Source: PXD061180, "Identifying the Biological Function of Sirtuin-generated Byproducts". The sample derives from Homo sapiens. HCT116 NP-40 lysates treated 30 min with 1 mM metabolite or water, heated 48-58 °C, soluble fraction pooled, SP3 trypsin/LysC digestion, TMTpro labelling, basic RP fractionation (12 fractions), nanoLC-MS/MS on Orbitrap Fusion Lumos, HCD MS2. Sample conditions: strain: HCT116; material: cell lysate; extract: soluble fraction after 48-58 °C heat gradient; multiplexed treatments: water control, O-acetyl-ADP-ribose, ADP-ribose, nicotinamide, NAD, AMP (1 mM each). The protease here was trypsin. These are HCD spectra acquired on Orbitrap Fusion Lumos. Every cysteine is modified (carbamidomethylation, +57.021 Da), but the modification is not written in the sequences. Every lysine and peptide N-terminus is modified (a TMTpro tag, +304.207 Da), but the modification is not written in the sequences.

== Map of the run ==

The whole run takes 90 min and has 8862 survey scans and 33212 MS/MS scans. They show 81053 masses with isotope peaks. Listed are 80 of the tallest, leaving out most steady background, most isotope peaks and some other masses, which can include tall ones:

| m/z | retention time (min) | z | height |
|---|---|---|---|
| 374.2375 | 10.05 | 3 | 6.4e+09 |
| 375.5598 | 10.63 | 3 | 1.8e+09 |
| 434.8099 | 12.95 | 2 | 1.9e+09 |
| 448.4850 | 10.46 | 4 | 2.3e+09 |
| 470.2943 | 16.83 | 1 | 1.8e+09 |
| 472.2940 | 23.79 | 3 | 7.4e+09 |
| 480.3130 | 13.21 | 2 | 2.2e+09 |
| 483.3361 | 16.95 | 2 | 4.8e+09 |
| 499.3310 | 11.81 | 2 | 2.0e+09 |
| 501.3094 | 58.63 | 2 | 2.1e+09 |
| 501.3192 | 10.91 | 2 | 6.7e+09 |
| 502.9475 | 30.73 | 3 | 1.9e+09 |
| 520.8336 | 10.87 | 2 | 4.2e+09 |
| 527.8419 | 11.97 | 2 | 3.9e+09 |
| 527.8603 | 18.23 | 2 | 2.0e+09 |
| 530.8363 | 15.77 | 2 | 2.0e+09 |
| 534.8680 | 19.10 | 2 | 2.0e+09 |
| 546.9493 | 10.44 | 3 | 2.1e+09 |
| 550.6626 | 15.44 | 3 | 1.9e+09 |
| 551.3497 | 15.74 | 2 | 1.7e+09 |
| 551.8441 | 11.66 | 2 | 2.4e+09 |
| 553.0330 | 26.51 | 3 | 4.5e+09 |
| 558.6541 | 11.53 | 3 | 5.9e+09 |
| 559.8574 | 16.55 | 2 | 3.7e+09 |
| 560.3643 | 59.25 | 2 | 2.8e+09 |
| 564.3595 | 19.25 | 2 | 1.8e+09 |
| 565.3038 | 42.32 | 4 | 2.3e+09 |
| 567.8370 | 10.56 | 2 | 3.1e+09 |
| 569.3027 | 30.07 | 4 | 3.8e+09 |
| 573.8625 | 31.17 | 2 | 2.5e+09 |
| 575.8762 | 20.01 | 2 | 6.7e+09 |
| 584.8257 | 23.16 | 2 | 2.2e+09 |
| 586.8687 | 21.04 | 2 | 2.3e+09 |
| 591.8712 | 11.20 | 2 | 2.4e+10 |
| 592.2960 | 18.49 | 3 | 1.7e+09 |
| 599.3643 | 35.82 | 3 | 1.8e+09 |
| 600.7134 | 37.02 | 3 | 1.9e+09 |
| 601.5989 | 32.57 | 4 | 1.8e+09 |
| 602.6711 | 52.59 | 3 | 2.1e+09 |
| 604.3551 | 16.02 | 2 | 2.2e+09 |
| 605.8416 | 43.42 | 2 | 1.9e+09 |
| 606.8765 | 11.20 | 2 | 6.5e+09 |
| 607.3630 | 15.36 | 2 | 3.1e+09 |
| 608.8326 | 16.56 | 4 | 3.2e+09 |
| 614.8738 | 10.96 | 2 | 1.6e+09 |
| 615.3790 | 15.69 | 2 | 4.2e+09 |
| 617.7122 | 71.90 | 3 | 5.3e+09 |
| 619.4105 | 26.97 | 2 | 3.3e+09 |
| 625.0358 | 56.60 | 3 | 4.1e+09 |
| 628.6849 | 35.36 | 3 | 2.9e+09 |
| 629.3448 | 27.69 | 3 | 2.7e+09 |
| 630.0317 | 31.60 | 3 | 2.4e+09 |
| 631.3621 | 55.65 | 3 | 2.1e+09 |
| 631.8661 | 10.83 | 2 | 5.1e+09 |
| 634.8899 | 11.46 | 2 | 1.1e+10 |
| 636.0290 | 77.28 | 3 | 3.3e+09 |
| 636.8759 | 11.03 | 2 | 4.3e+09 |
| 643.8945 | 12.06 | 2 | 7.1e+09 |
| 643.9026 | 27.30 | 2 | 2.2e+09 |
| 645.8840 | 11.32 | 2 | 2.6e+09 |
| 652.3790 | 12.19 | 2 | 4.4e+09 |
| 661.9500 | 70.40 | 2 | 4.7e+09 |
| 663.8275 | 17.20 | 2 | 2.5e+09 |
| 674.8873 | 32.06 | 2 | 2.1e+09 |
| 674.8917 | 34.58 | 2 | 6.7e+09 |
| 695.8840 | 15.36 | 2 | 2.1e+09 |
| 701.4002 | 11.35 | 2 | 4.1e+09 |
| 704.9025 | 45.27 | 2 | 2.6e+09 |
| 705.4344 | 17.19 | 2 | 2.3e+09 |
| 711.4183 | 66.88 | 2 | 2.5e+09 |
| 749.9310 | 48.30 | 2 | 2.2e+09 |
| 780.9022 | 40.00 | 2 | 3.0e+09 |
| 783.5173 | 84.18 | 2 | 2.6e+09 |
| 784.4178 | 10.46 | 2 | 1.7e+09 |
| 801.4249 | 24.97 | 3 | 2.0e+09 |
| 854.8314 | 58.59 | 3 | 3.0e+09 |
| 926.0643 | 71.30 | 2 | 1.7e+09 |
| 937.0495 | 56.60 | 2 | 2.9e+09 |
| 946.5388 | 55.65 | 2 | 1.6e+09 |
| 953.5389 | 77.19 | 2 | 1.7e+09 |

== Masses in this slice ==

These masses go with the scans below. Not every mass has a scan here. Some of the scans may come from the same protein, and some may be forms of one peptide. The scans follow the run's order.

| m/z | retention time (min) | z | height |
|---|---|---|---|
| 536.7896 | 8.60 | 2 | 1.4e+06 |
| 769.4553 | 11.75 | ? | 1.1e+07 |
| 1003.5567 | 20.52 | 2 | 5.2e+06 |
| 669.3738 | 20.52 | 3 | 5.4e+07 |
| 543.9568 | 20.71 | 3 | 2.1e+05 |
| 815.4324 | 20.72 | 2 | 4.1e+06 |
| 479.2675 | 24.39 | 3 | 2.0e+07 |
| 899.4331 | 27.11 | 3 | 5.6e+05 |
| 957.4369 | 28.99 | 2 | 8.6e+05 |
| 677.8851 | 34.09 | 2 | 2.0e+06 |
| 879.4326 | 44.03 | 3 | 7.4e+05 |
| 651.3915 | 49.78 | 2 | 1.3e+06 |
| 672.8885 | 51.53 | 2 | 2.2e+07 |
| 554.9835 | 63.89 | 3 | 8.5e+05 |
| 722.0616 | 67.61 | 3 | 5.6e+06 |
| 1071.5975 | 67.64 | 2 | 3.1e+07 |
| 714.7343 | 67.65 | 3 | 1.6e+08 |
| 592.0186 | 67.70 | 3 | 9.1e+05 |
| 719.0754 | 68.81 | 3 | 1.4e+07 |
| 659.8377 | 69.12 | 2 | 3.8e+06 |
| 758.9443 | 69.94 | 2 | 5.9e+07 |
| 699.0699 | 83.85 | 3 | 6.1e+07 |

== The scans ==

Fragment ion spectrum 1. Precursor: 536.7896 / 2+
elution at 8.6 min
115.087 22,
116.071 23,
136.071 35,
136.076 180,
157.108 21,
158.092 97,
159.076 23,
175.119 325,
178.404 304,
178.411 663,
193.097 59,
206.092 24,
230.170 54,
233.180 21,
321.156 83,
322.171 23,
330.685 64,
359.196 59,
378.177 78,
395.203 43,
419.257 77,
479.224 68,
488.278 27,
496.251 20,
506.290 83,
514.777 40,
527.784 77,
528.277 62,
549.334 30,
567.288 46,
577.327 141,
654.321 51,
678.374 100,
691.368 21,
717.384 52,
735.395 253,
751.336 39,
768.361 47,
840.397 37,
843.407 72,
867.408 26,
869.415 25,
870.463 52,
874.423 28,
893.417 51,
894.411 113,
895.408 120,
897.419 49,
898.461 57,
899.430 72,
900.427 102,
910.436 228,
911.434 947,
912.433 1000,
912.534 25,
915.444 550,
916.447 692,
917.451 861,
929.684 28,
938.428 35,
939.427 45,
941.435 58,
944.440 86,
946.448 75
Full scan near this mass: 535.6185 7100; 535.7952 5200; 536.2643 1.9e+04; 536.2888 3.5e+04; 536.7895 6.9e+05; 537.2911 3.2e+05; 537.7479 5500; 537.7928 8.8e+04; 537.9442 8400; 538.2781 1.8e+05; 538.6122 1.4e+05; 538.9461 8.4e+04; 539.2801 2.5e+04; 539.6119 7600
Assignment: NSATGYR
Estimated probability: 0.99
Annotated peaks: 175.119: y1 | 735.395: b5 | 136.076: Y immonium | 577.327: b3 | 678.374: b4 | 158.092: y1-NH3 | 506.290: b2 | 321.156: y2-NH3 | 378.177: y3-NH3 | 527.784: precursor-H2O^2 | 419.257: b1 | 479.224: y4-NH3 | 528.277: precursor-NH3^2 | 898.461: b6 | 870.463: a6 | 717.384: b5-H2O | 654.321: y6 | 567.288: y5 | 395.203: y3 | 549.334: a3 | 488.278: b2-H2O | 157.108: y1-H2O | 496.251: y4

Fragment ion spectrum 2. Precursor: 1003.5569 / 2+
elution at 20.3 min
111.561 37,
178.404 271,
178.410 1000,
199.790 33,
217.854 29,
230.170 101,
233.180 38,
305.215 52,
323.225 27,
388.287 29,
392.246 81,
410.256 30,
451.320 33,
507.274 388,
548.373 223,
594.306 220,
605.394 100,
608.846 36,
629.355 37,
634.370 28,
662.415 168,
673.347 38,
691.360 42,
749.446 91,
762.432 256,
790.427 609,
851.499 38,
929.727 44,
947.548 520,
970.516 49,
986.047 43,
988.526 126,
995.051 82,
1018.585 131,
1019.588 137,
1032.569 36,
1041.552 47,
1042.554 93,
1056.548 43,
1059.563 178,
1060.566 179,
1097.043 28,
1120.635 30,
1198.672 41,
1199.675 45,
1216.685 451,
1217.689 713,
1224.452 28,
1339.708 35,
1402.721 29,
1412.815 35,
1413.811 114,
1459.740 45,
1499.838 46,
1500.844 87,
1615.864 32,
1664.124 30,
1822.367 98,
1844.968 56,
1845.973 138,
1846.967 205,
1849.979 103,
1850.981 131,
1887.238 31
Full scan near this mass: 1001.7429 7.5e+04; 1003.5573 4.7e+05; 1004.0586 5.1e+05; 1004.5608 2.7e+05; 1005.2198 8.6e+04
Assignment: SDSPVPTAPTSGGPK
Estimated probability: 0.99
Annotated peaks: 790.427: b5 | 947.548: y7 | 1216.685: y10 | 507.274: b2 | 762.432: a5 | 548.373: y2 | 594.306: b3 | 1060.566: b8 M+1 | 1059.563: b8 | 662.415: y4 | 1019.588: y8 M+1 | 1018.585: y8 | 988.526: b7 | 605.394: y3 | 749.446: y5 | 995.051: precursor-NH3^2 | 392.246: b1 | 305.215: cleaved tag | 970.516: b7-H2O | 1041.552: b8-H2O | 1499.838: y13 | 1199.675: y10-H2O M+1 | 691.360: b4 | 1198.672: y10-H2O | 673.347: b4-H2O | 608.846: y10^2 | 1412.815: y12 | 451.320: y1

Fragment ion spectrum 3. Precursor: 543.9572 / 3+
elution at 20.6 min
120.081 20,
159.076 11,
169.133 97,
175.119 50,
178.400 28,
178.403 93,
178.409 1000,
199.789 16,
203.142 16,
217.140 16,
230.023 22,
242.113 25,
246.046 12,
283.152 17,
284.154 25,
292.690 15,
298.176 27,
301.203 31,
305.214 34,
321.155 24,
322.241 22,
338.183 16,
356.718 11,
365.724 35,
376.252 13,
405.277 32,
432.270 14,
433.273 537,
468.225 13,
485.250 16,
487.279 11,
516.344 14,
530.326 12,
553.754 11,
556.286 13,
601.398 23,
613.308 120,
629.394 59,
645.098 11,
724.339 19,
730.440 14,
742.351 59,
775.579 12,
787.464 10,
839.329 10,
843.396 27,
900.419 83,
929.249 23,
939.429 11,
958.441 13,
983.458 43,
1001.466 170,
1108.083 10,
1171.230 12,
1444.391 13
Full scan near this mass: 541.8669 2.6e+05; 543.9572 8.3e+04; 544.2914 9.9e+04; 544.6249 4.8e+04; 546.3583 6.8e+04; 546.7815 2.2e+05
Assignment: QPVTGTEGAFYR
Estimated probability: 0.99
Annotated peaks: 433.273: b1 | 1001.466: y9 | 613.308: y5 | 900.419: y8 | 629.394: b3 | 742.351: y6 | 175.119: y1 | 983.458: y9-H2O | 305.214: cleaved tag | 405.277: a1 | 298.176: internal PVT | 843.396: y7 | 321.155: y2-NH3 | 601.398: a3 | 120.081: F immonium | 724.339: y6-H2O | 485.250: y3 | 338.183: y2 | 730.440: b4 | 468.225: y3-NH3 | 556.286: y4 | 530.326: b2 | 159.076: internal TG | 787.464: b5

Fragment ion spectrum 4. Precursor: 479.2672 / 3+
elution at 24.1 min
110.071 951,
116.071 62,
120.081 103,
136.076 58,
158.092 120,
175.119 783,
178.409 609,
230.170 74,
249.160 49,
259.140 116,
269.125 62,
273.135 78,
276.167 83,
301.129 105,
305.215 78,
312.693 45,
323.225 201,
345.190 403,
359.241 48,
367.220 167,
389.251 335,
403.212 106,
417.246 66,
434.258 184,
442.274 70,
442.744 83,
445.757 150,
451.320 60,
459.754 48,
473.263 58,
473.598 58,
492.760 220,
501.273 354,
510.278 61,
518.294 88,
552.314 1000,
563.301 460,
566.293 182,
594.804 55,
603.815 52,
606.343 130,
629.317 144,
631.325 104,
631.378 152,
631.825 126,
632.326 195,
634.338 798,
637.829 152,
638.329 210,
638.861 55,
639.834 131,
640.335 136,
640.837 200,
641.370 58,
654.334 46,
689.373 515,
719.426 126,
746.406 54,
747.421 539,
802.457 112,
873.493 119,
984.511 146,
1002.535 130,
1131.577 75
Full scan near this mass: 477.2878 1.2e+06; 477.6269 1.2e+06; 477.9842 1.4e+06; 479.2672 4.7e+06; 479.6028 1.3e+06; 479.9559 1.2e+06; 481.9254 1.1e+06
Assignment: EEALHYLTR
Estimated probability: 0.99
Annotated peaks: 552.314: y4 | 110.071: H immonium | 634.338: b3 | 175.119: y1 | 747.421: b4 | 689.373: y5 | 563.301: b2 | 345.190: y5^2 | 389.251: y3 | 434.258: b1 | 606.343: a3 | 1002.535: y8 | 719.426: a4 | 158.092: y1-NH3 | 873.493: y7 | 259.140: y2-NH3 | 802.457: y6 | 301.129: internal HY | 276.167: y2 | 442.744: b5^2 | 273.135: internal HY-CO | 305.215: cleaved tag | 473.598: precursor-H2O^3 M+1 | 136.076: Y immonium | 473.263: precursor-H2O^3

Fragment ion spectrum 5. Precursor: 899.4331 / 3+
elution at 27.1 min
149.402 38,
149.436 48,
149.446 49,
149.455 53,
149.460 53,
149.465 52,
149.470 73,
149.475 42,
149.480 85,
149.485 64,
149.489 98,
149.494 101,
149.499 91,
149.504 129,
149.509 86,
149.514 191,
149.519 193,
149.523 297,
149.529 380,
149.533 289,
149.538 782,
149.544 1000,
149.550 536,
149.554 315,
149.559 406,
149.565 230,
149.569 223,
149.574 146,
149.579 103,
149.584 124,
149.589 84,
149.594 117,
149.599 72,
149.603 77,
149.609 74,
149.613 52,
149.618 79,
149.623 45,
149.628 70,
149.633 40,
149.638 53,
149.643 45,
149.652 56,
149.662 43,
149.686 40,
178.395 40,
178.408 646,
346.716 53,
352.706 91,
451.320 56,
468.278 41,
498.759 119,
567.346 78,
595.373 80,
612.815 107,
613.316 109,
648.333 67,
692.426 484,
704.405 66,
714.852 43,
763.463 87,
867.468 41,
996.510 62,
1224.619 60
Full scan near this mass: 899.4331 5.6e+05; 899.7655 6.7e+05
Assignment: YVHYEIDACM(+15.99)DSEAPGSK
Estimated probability: 0.99
Annotated peaks: 692.426: y4 | 498.759: b5^2 | 613.316: b7^2 M+1 | 612.815: b7^2 | 352.706: b3^2 | 763.463: y5 | 595.373: y3 | 567.346: b2 | 648.333: b8^2 | 704.405: b3 | 996.510: b5 | 1224.619: b7 | 451.320: y1 | 346.716: y4^2 | 867.468: b4 | 468.278: b1

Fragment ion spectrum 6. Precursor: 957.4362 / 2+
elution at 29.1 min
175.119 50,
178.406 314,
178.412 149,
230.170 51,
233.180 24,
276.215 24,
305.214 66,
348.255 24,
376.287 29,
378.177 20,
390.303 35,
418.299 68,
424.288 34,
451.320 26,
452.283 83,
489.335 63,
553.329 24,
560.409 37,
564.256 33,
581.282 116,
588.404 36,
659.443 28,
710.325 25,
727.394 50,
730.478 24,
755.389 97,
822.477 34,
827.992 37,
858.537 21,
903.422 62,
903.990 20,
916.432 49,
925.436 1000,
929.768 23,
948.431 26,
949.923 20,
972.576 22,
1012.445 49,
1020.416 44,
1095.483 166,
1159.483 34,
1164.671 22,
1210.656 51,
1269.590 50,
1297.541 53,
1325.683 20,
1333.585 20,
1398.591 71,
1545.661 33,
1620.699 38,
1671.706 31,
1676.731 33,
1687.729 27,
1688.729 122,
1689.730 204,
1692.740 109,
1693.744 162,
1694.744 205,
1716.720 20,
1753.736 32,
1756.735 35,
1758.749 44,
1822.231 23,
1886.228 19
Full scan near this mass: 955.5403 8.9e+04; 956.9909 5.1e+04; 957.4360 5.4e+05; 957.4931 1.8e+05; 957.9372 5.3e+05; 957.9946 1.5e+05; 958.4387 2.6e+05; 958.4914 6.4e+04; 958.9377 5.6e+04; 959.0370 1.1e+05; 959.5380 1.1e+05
Assignment: FTSDM(+15.99)SNTEWGYR
Estimated probability: 0.90
Annotated peaks: 925.436: precursor-CH4SO^2 | 1095.483: y9-CH4SO | 581.282: y4 | 755.389: b4 | 452.283: b1 | 1398.591: y12-CH4SO | 305.214: cleaved tag | 1297.541: y11-CH4SO | 175.119: y1 | 727.394: a4 | 1269.590: b9-CH4SO | 1012.445: y8 | 424.288: a1 | 1159.483: y9 | 564.256: y4-NH3 | 948.431: precursor-H2O^2 | 710.325: y5 | 553.329: b2 | 378.177: y3-NH3 | 1333.585: b9

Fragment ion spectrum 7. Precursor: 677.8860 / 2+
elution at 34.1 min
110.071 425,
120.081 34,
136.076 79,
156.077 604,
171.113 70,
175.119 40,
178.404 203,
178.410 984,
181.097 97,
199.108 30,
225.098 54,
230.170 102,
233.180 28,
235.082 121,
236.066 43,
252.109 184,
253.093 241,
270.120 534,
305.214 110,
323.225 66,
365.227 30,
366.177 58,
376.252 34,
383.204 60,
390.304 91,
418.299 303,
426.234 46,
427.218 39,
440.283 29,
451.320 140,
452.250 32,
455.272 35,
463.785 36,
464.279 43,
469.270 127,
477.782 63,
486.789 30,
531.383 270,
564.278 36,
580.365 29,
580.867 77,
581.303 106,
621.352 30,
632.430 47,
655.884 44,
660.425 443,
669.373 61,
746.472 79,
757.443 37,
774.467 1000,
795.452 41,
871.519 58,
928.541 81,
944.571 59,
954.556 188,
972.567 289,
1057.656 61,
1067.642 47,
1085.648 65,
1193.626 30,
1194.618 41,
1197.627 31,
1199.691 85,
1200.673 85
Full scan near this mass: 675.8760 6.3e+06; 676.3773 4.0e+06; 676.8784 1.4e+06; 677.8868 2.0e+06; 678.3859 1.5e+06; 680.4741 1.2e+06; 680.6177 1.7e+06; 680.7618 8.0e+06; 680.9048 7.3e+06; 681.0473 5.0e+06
Assignment: LLENPTINH
Estimated probability: 0.99
Annotated peaks: 774.467: b4 | 156.077: y1 | 270.120: y2 | 660.425: b3 | 110.071: H immonium | 418.299: b1 | 972.567: b6 | 531.383: b2 | 253.093: y2-NH3 | 954.556: b6-H2O | 252.109: y2-H2O | 305.214: cleaved tag | 581.303: y5 | 181.097: internal PT-H2O | 390.304: a1 | 1199.691: b8 | 746.472: a4 | 171.113: internal PT-CO | 1085.648: b7 | 1057.656: a7 | 669.373: precursor-NH3^2 | 383.204: y3 | 944.571: a6 | 366.177: y3-NH3 | 871.519: b5 | 632.430: a3 | 1067.642: b7-H2O | 426.234: internal NPTI | 757.443: b4-NH3 | 564.278: y5-NH3 | 199.108: internal PT

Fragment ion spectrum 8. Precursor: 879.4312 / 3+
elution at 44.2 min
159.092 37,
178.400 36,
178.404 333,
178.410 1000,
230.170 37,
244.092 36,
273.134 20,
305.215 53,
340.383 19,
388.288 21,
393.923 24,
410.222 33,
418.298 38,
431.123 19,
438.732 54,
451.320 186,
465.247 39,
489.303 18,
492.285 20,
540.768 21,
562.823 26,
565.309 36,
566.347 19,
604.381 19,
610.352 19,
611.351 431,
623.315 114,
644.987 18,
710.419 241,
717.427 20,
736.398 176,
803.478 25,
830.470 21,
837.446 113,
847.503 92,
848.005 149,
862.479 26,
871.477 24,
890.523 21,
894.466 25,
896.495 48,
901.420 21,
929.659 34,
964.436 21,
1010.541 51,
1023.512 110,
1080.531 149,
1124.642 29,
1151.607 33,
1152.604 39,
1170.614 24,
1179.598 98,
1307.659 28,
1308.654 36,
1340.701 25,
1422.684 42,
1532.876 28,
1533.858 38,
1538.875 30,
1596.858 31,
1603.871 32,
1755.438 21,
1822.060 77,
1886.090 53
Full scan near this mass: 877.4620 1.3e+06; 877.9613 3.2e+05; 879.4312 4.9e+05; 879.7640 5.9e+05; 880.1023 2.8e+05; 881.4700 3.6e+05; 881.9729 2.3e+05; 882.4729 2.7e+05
Assignment: CSALTGEGVQDGM(+15.99)NWVCK
Estimated probability: 0.99
Annotated peaks: 611.351: y2 | 710.419: y3 | 451.320: y1 | 736.398: b4 | 1080.531: b8 | 623.315: b3 | 837.446: b5 | 1023.512: b7 | 1179.598: b9 | 305.215: cleaved tag | 1010.541: y5 | 896.495: y4 | 1422.684: b11 | 465.247: b1 | 1152.604: a9 M+1 | 159.092: W immonium | 1308.654: b10 M+1 | 244.092: internal GEG | 1151.607: a9 | 1307.659: b10 | 894.466: b6

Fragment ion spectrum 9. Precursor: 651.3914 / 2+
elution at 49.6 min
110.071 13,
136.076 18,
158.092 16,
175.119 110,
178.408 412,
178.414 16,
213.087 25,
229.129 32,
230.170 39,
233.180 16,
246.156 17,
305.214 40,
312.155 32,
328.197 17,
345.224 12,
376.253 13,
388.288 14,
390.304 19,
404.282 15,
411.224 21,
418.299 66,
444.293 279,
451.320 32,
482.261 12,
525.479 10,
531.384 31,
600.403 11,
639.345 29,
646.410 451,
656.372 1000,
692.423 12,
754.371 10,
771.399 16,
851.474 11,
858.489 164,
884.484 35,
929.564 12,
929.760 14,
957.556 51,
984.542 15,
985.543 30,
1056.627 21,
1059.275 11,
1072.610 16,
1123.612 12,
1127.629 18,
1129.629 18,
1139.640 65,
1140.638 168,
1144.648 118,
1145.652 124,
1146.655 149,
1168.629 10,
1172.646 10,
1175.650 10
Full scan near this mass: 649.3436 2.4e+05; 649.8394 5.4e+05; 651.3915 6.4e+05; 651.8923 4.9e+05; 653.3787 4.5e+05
Assignment: LLDPDVVAR
Estimated probability: 0.99
Annotated peaks: 656.372: y6 | 646.410: b3 | 444.293: y4 | 858.489: b5 | 175.119: y1 | 418.299: b1 | 957.556: b6 | 305.214: cleaved tag | 884.484: y8 | 312.155: internal PDV | 229.129: y2-NH3 | 531.384: b2 | 639.345: y6-NH3 | 213.087: internal DP | 411.224: internal PDVV | 1056.627: b7 | 390.304: a1 | 246.156: y2 | 328.197: y3-NH3 | 158.092: y1-NH3 | 771.399: y7 | 345.224: y3 | 929.564: a6 | 482.261: internal PDVVA | 754.371: y7-NH3

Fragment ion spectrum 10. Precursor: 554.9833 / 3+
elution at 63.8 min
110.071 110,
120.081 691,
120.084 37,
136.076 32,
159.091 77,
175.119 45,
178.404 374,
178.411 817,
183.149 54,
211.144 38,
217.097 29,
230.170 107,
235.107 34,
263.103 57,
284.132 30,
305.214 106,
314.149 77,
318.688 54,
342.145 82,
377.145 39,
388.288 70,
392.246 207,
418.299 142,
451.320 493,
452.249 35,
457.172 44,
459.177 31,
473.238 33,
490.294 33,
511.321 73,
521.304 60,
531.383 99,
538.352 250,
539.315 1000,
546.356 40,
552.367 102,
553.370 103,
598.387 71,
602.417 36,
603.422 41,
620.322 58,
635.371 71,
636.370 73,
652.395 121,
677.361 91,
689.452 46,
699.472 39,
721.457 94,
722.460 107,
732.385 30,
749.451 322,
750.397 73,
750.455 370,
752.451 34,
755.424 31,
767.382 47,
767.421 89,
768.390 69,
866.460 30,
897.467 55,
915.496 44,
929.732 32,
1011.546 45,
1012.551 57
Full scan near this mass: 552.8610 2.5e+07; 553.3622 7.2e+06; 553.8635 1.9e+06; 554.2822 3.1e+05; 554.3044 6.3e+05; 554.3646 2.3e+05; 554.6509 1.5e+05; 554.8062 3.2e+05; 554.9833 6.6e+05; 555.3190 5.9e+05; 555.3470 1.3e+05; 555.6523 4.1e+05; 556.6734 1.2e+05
Assignment: SFPLFDNSK
Estimated probability: 0.99
Annotated peaks: 539.315: b2 | 120.081: F immonium | 451.320: y1 | 749.451: b4 | 538.352: y2 | 392.246: b1 | 652.395: y3 | 305.214: cleaved tag | 721.457: a4 | 767.421: y4 | 511.321: a2 | 750.397: y4-NH3 | 636.370: b3 | 635.371: y3-NH3 | 521.304: b2-H2O | 263.103: internal FD | 1012.551: b6 M+1 | 897.467: y5-NH3 | 183.149: internal PL-CO | 1011.546: b6 | 377.145: internal FDN | 211.144: internal PL | 235.107: internal FD-CO | 473.238: internal PLFD

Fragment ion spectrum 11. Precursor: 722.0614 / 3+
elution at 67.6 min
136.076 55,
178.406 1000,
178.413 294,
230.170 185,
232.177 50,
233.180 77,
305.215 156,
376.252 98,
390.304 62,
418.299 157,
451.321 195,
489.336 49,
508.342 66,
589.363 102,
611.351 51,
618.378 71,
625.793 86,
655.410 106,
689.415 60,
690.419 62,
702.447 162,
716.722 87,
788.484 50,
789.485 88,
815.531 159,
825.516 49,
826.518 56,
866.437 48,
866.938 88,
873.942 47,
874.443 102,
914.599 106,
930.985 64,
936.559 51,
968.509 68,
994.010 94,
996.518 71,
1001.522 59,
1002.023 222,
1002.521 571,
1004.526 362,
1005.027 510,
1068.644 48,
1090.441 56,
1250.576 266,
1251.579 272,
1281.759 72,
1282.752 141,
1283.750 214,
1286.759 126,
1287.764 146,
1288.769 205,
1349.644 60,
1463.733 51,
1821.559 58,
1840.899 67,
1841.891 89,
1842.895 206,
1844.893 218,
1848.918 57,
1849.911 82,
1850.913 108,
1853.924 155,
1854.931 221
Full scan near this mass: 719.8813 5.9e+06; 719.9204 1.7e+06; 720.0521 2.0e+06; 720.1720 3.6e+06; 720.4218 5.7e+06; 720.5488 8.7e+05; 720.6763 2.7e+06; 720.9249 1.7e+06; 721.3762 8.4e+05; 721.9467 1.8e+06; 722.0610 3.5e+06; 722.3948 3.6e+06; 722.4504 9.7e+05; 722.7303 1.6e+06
Assignment: IGNLLVPNENYCK with a sodium ion in place of a proton (+21.982 Da) (unlocalised)
Estimated probability: 0.90
Annotated peaks: 1251.579: y7 M+1 | 1250.576: y7 | 451.321: y1 | 702.447: b4 | 815.531: b5 | 418.299: b1 | 305.215: cleaved tag | 914.599: b6 | 589.363: b3 | 625.793: y7^2 | 390.304: a1 | 1349.644: y8 | 136.076: Y immonium | 611.351: y2 | 873.942: y12^2

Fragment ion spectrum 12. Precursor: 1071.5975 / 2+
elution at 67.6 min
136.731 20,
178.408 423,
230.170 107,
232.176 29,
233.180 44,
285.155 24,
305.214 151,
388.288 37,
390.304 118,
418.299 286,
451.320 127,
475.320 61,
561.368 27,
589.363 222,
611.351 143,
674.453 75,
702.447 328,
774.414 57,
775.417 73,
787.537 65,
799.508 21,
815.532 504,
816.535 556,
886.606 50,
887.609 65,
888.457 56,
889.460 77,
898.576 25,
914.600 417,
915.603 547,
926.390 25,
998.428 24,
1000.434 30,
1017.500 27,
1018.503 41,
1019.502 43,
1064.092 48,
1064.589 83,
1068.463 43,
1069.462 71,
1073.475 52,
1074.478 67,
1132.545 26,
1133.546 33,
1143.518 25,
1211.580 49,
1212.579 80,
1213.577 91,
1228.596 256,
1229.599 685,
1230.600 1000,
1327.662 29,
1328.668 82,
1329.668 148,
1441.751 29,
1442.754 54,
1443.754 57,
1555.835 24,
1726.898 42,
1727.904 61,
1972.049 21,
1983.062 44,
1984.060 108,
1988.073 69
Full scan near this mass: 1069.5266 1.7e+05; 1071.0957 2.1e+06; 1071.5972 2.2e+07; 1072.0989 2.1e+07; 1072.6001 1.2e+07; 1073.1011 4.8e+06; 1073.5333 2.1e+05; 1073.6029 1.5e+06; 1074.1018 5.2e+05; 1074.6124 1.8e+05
Against scan 11, the neutral mass is about 21.98 Da lighter. Recurring here: scan 11's b1, b3, b4, b5, b6, y1 and y2. Moved by the same mass: that scan's y7 to 1228.596, y8 to 1327.662.
Assignment: IGNLLVPNENYCK
Estimated probability: 0.99
Annotated peaks: 815.532: b5 | 914.600: b6 | 702.447: b4 | 418.299: b1 | 1228.596: y7 | 589.363: b3 | 305.214: cleaved tag | 611.351: y2 | 451.320: y1 | 390.304: a1 | 674.453: a4 | 787.537: a5 | 475.320: b2 | 774.414: y3 | 888.457: y4 | 886.606: a6 | 1211.580: y7-NH3 | 1327.662: y8 | 1017.500: y5 | 561.368: a3 | 285.155: internal GNL

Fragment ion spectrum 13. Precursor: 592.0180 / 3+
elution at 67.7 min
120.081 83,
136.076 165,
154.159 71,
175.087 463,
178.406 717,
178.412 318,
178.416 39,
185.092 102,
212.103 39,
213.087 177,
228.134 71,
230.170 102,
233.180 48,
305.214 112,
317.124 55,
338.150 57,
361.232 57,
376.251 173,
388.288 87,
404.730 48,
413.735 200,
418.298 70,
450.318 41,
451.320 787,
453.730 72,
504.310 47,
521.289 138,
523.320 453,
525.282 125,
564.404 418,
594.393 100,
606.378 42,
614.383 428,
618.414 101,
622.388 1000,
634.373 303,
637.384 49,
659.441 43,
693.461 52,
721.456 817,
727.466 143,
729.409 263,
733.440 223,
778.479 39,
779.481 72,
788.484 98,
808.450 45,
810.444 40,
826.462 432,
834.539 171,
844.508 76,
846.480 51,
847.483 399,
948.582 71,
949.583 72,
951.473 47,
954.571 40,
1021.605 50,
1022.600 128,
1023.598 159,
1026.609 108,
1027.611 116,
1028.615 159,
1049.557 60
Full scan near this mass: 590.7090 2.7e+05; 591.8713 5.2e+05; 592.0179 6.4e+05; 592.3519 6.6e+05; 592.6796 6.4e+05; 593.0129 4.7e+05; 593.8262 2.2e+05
Assignment: AFVVLNPDYK
Estimated probability: 0.99
Annotated peaks: 622.388: b3 | 721.456: b4 | 451.320: y1 | 523.320: b2 | 826.462: y4 | 614.383: y2 | 729.409: y3 | 413.735: y4^2 | 213.087: internal PD | 376.251: b1 | 834.539: b5 | 136.076: Y immonium | 1028.615: b7-NH3 | 305.214: cleaved tag | 185.092: internal PD-CO | 594.393: a3 | 120.081: F immonium | 949.583: b6 M+1 | 948.582: b6 | 228.134: internal LN | 693.461: a4 | 404.730: y4-H2O^2 | 808.450: y4-H2O | 212.103: internal NP

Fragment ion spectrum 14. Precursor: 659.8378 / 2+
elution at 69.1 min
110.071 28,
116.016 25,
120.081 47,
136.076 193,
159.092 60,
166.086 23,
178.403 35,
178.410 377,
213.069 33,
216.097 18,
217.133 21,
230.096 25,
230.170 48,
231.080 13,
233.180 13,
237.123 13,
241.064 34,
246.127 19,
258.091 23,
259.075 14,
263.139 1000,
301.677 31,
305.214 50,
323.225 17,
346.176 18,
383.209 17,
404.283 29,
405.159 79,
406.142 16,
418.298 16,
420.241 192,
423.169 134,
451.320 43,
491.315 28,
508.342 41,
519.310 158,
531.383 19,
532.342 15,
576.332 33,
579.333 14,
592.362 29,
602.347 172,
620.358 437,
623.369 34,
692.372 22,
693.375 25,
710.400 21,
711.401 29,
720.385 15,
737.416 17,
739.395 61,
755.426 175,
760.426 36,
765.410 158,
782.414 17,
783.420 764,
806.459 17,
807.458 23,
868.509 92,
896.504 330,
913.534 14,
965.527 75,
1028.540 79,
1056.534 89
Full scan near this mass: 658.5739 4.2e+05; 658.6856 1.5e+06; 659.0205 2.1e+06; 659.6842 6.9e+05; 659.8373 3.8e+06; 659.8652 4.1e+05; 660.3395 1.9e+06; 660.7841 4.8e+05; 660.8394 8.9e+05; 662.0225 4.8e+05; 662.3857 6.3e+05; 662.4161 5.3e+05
Assignment: DVTYICPF
Estimated probability: 0.99
Annotated peaks: 263.139: y2 | 783.420: b4 | 620.358: b3 | 896.504: b5 | 136.076: Y immonium | 420.241: b1 | 755.426: a4 | 602.347: b3-H2O | 765.410: b4-H2O | 519.310: b2 | 423.169: y3 | 868.509: a5 | 1056.534: b6 | 405.159: y3-H2O | 1028.540: a6 | 305.214: cleaved tag | 120.081: F immonium | 592.362: a3 | 491.315: a2 | 230.096: internal CP-CO | 258.091: internal CP | 166.086: y1

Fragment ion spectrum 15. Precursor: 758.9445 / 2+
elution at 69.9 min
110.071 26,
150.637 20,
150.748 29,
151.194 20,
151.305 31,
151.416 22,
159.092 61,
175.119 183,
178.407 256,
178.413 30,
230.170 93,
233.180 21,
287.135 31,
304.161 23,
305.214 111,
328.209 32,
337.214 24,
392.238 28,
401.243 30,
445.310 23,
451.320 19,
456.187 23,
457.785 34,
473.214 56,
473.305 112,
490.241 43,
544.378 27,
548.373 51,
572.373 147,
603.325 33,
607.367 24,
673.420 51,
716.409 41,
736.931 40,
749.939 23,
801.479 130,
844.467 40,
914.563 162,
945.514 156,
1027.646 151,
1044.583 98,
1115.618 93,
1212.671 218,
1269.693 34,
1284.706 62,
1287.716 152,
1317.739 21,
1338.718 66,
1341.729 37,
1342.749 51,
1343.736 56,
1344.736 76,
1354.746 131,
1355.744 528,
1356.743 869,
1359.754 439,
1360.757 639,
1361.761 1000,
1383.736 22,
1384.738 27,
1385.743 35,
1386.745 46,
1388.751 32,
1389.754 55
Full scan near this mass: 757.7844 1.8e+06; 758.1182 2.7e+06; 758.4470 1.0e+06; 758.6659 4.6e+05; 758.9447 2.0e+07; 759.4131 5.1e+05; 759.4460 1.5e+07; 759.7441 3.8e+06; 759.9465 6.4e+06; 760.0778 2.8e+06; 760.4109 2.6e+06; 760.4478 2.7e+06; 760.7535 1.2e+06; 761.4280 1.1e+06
Assignment: PAVTQLLWER
Estimated probability: 0.99
Annotated peaks: 175.119: y1 | 914.563: b6 | 945.514: y7 | 1027.646: b7 | 572.373: b3 | 801.479: b5 | 473.305: b2 | 305.214: cleaved tag | 1044.583: y8 | 1115.618: y9 | 159.092: W immonium | 473.214: y3-NH3 | 673.420: b4 | 490.241: y3 | 716.409: y5 | 844.467: y6 | 603.325: y4 | 287.135: y2-NH3 | 544.378: a3 | 304.161: y2 | 445.310: a2 | 749.939: precursor-H2O^2

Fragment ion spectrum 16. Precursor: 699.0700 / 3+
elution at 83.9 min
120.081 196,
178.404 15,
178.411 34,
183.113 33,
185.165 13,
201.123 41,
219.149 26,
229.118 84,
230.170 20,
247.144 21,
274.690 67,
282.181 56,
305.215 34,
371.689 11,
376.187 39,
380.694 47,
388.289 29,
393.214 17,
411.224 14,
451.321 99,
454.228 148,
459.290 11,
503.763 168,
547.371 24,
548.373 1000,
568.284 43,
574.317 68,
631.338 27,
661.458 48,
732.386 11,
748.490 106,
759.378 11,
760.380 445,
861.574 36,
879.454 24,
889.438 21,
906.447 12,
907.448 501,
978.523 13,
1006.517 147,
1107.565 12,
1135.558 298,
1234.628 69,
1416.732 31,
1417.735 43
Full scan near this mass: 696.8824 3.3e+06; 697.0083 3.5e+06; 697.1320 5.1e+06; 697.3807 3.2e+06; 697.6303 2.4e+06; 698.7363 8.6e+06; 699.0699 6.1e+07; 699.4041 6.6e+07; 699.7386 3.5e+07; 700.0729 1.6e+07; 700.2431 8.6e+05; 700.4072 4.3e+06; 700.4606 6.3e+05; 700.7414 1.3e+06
Assignment: unidentified

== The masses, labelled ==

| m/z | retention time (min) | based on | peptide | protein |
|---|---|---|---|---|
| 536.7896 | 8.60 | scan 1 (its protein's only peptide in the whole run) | NSATGYR | LNPEP (rests on one peptide) |
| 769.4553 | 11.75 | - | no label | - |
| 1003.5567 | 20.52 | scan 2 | SDSPVPTAPTSGGPK | METTL3 |
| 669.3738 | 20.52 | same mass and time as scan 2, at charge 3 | SDSPVPTAPTSGGPK | METTL3 |
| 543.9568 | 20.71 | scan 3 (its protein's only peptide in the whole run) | QPVTGTEGAFYR | LMCD1 (rests on one peptide) |
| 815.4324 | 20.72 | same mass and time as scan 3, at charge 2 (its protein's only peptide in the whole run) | QPVTGTEGAFYR | LMCD1 (rests on one peptide) |
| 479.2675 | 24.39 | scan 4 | EEALHYLTR | SET |
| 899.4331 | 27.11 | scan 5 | YVHYEIDACM(+15.99)DSEAPGSK | METTL3 |
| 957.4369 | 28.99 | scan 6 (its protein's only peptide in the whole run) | FTSDM(+15.99)SNTEWGYR | ZZEF1 (rests on one peptide) |
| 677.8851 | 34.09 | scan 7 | LLENPTINH | NCAPD2 |
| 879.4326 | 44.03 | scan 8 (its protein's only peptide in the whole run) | CSALTGEGVQDGM(+15.99)NWVCK | ARL3 (rests on one peptide) |
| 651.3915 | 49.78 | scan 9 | LLDPDVVAR | METTL3 |
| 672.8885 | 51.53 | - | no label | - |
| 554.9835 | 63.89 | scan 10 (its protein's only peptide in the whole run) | SFPLFDNSK | FAM83B (rests on one peptide) |
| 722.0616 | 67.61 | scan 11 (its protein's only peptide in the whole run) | IGNLLVPNENYCK and a sodium ion in place of a proton (+21.982 Da), position not fixed by the fragments | DHPS (rests on one peptide) |
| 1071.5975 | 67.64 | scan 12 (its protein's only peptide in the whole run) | IGNLLVPNENYCK | DHPS (rests on one peptide) |
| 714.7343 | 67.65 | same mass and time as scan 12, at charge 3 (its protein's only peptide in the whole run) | IGNLLVPNENYCK | DHPS (rests on one peptide) |
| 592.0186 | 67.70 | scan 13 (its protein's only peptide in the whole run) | AFVVLNPDYK | ACSM3 (rests on one peptide) |
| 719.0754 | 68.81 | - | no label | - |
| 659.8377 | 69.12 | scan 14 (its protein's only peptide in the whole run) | DVTYICPF | MTMR2 (rests on one peptide) |
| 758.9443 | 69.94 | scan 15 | PAVTQLLWER | NCAPD2 |
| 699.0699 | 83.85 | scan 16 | no label | - |

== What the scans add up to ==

- Scans 2, 5 and 9: 3 peptides of N(6)-adenosine-methyltransferase catalytic subunit METTL3 (METTL3, Q86U44). These scans cover residues 48-62, 328-345 and 556-564 of its 580 residues.
- Scans 7 and 15: 2 peptides of Condensin complex subunit 1 (NCAPD2, Q15021). These scans cover residues 205-213 and 750-759 of its 1401 residues.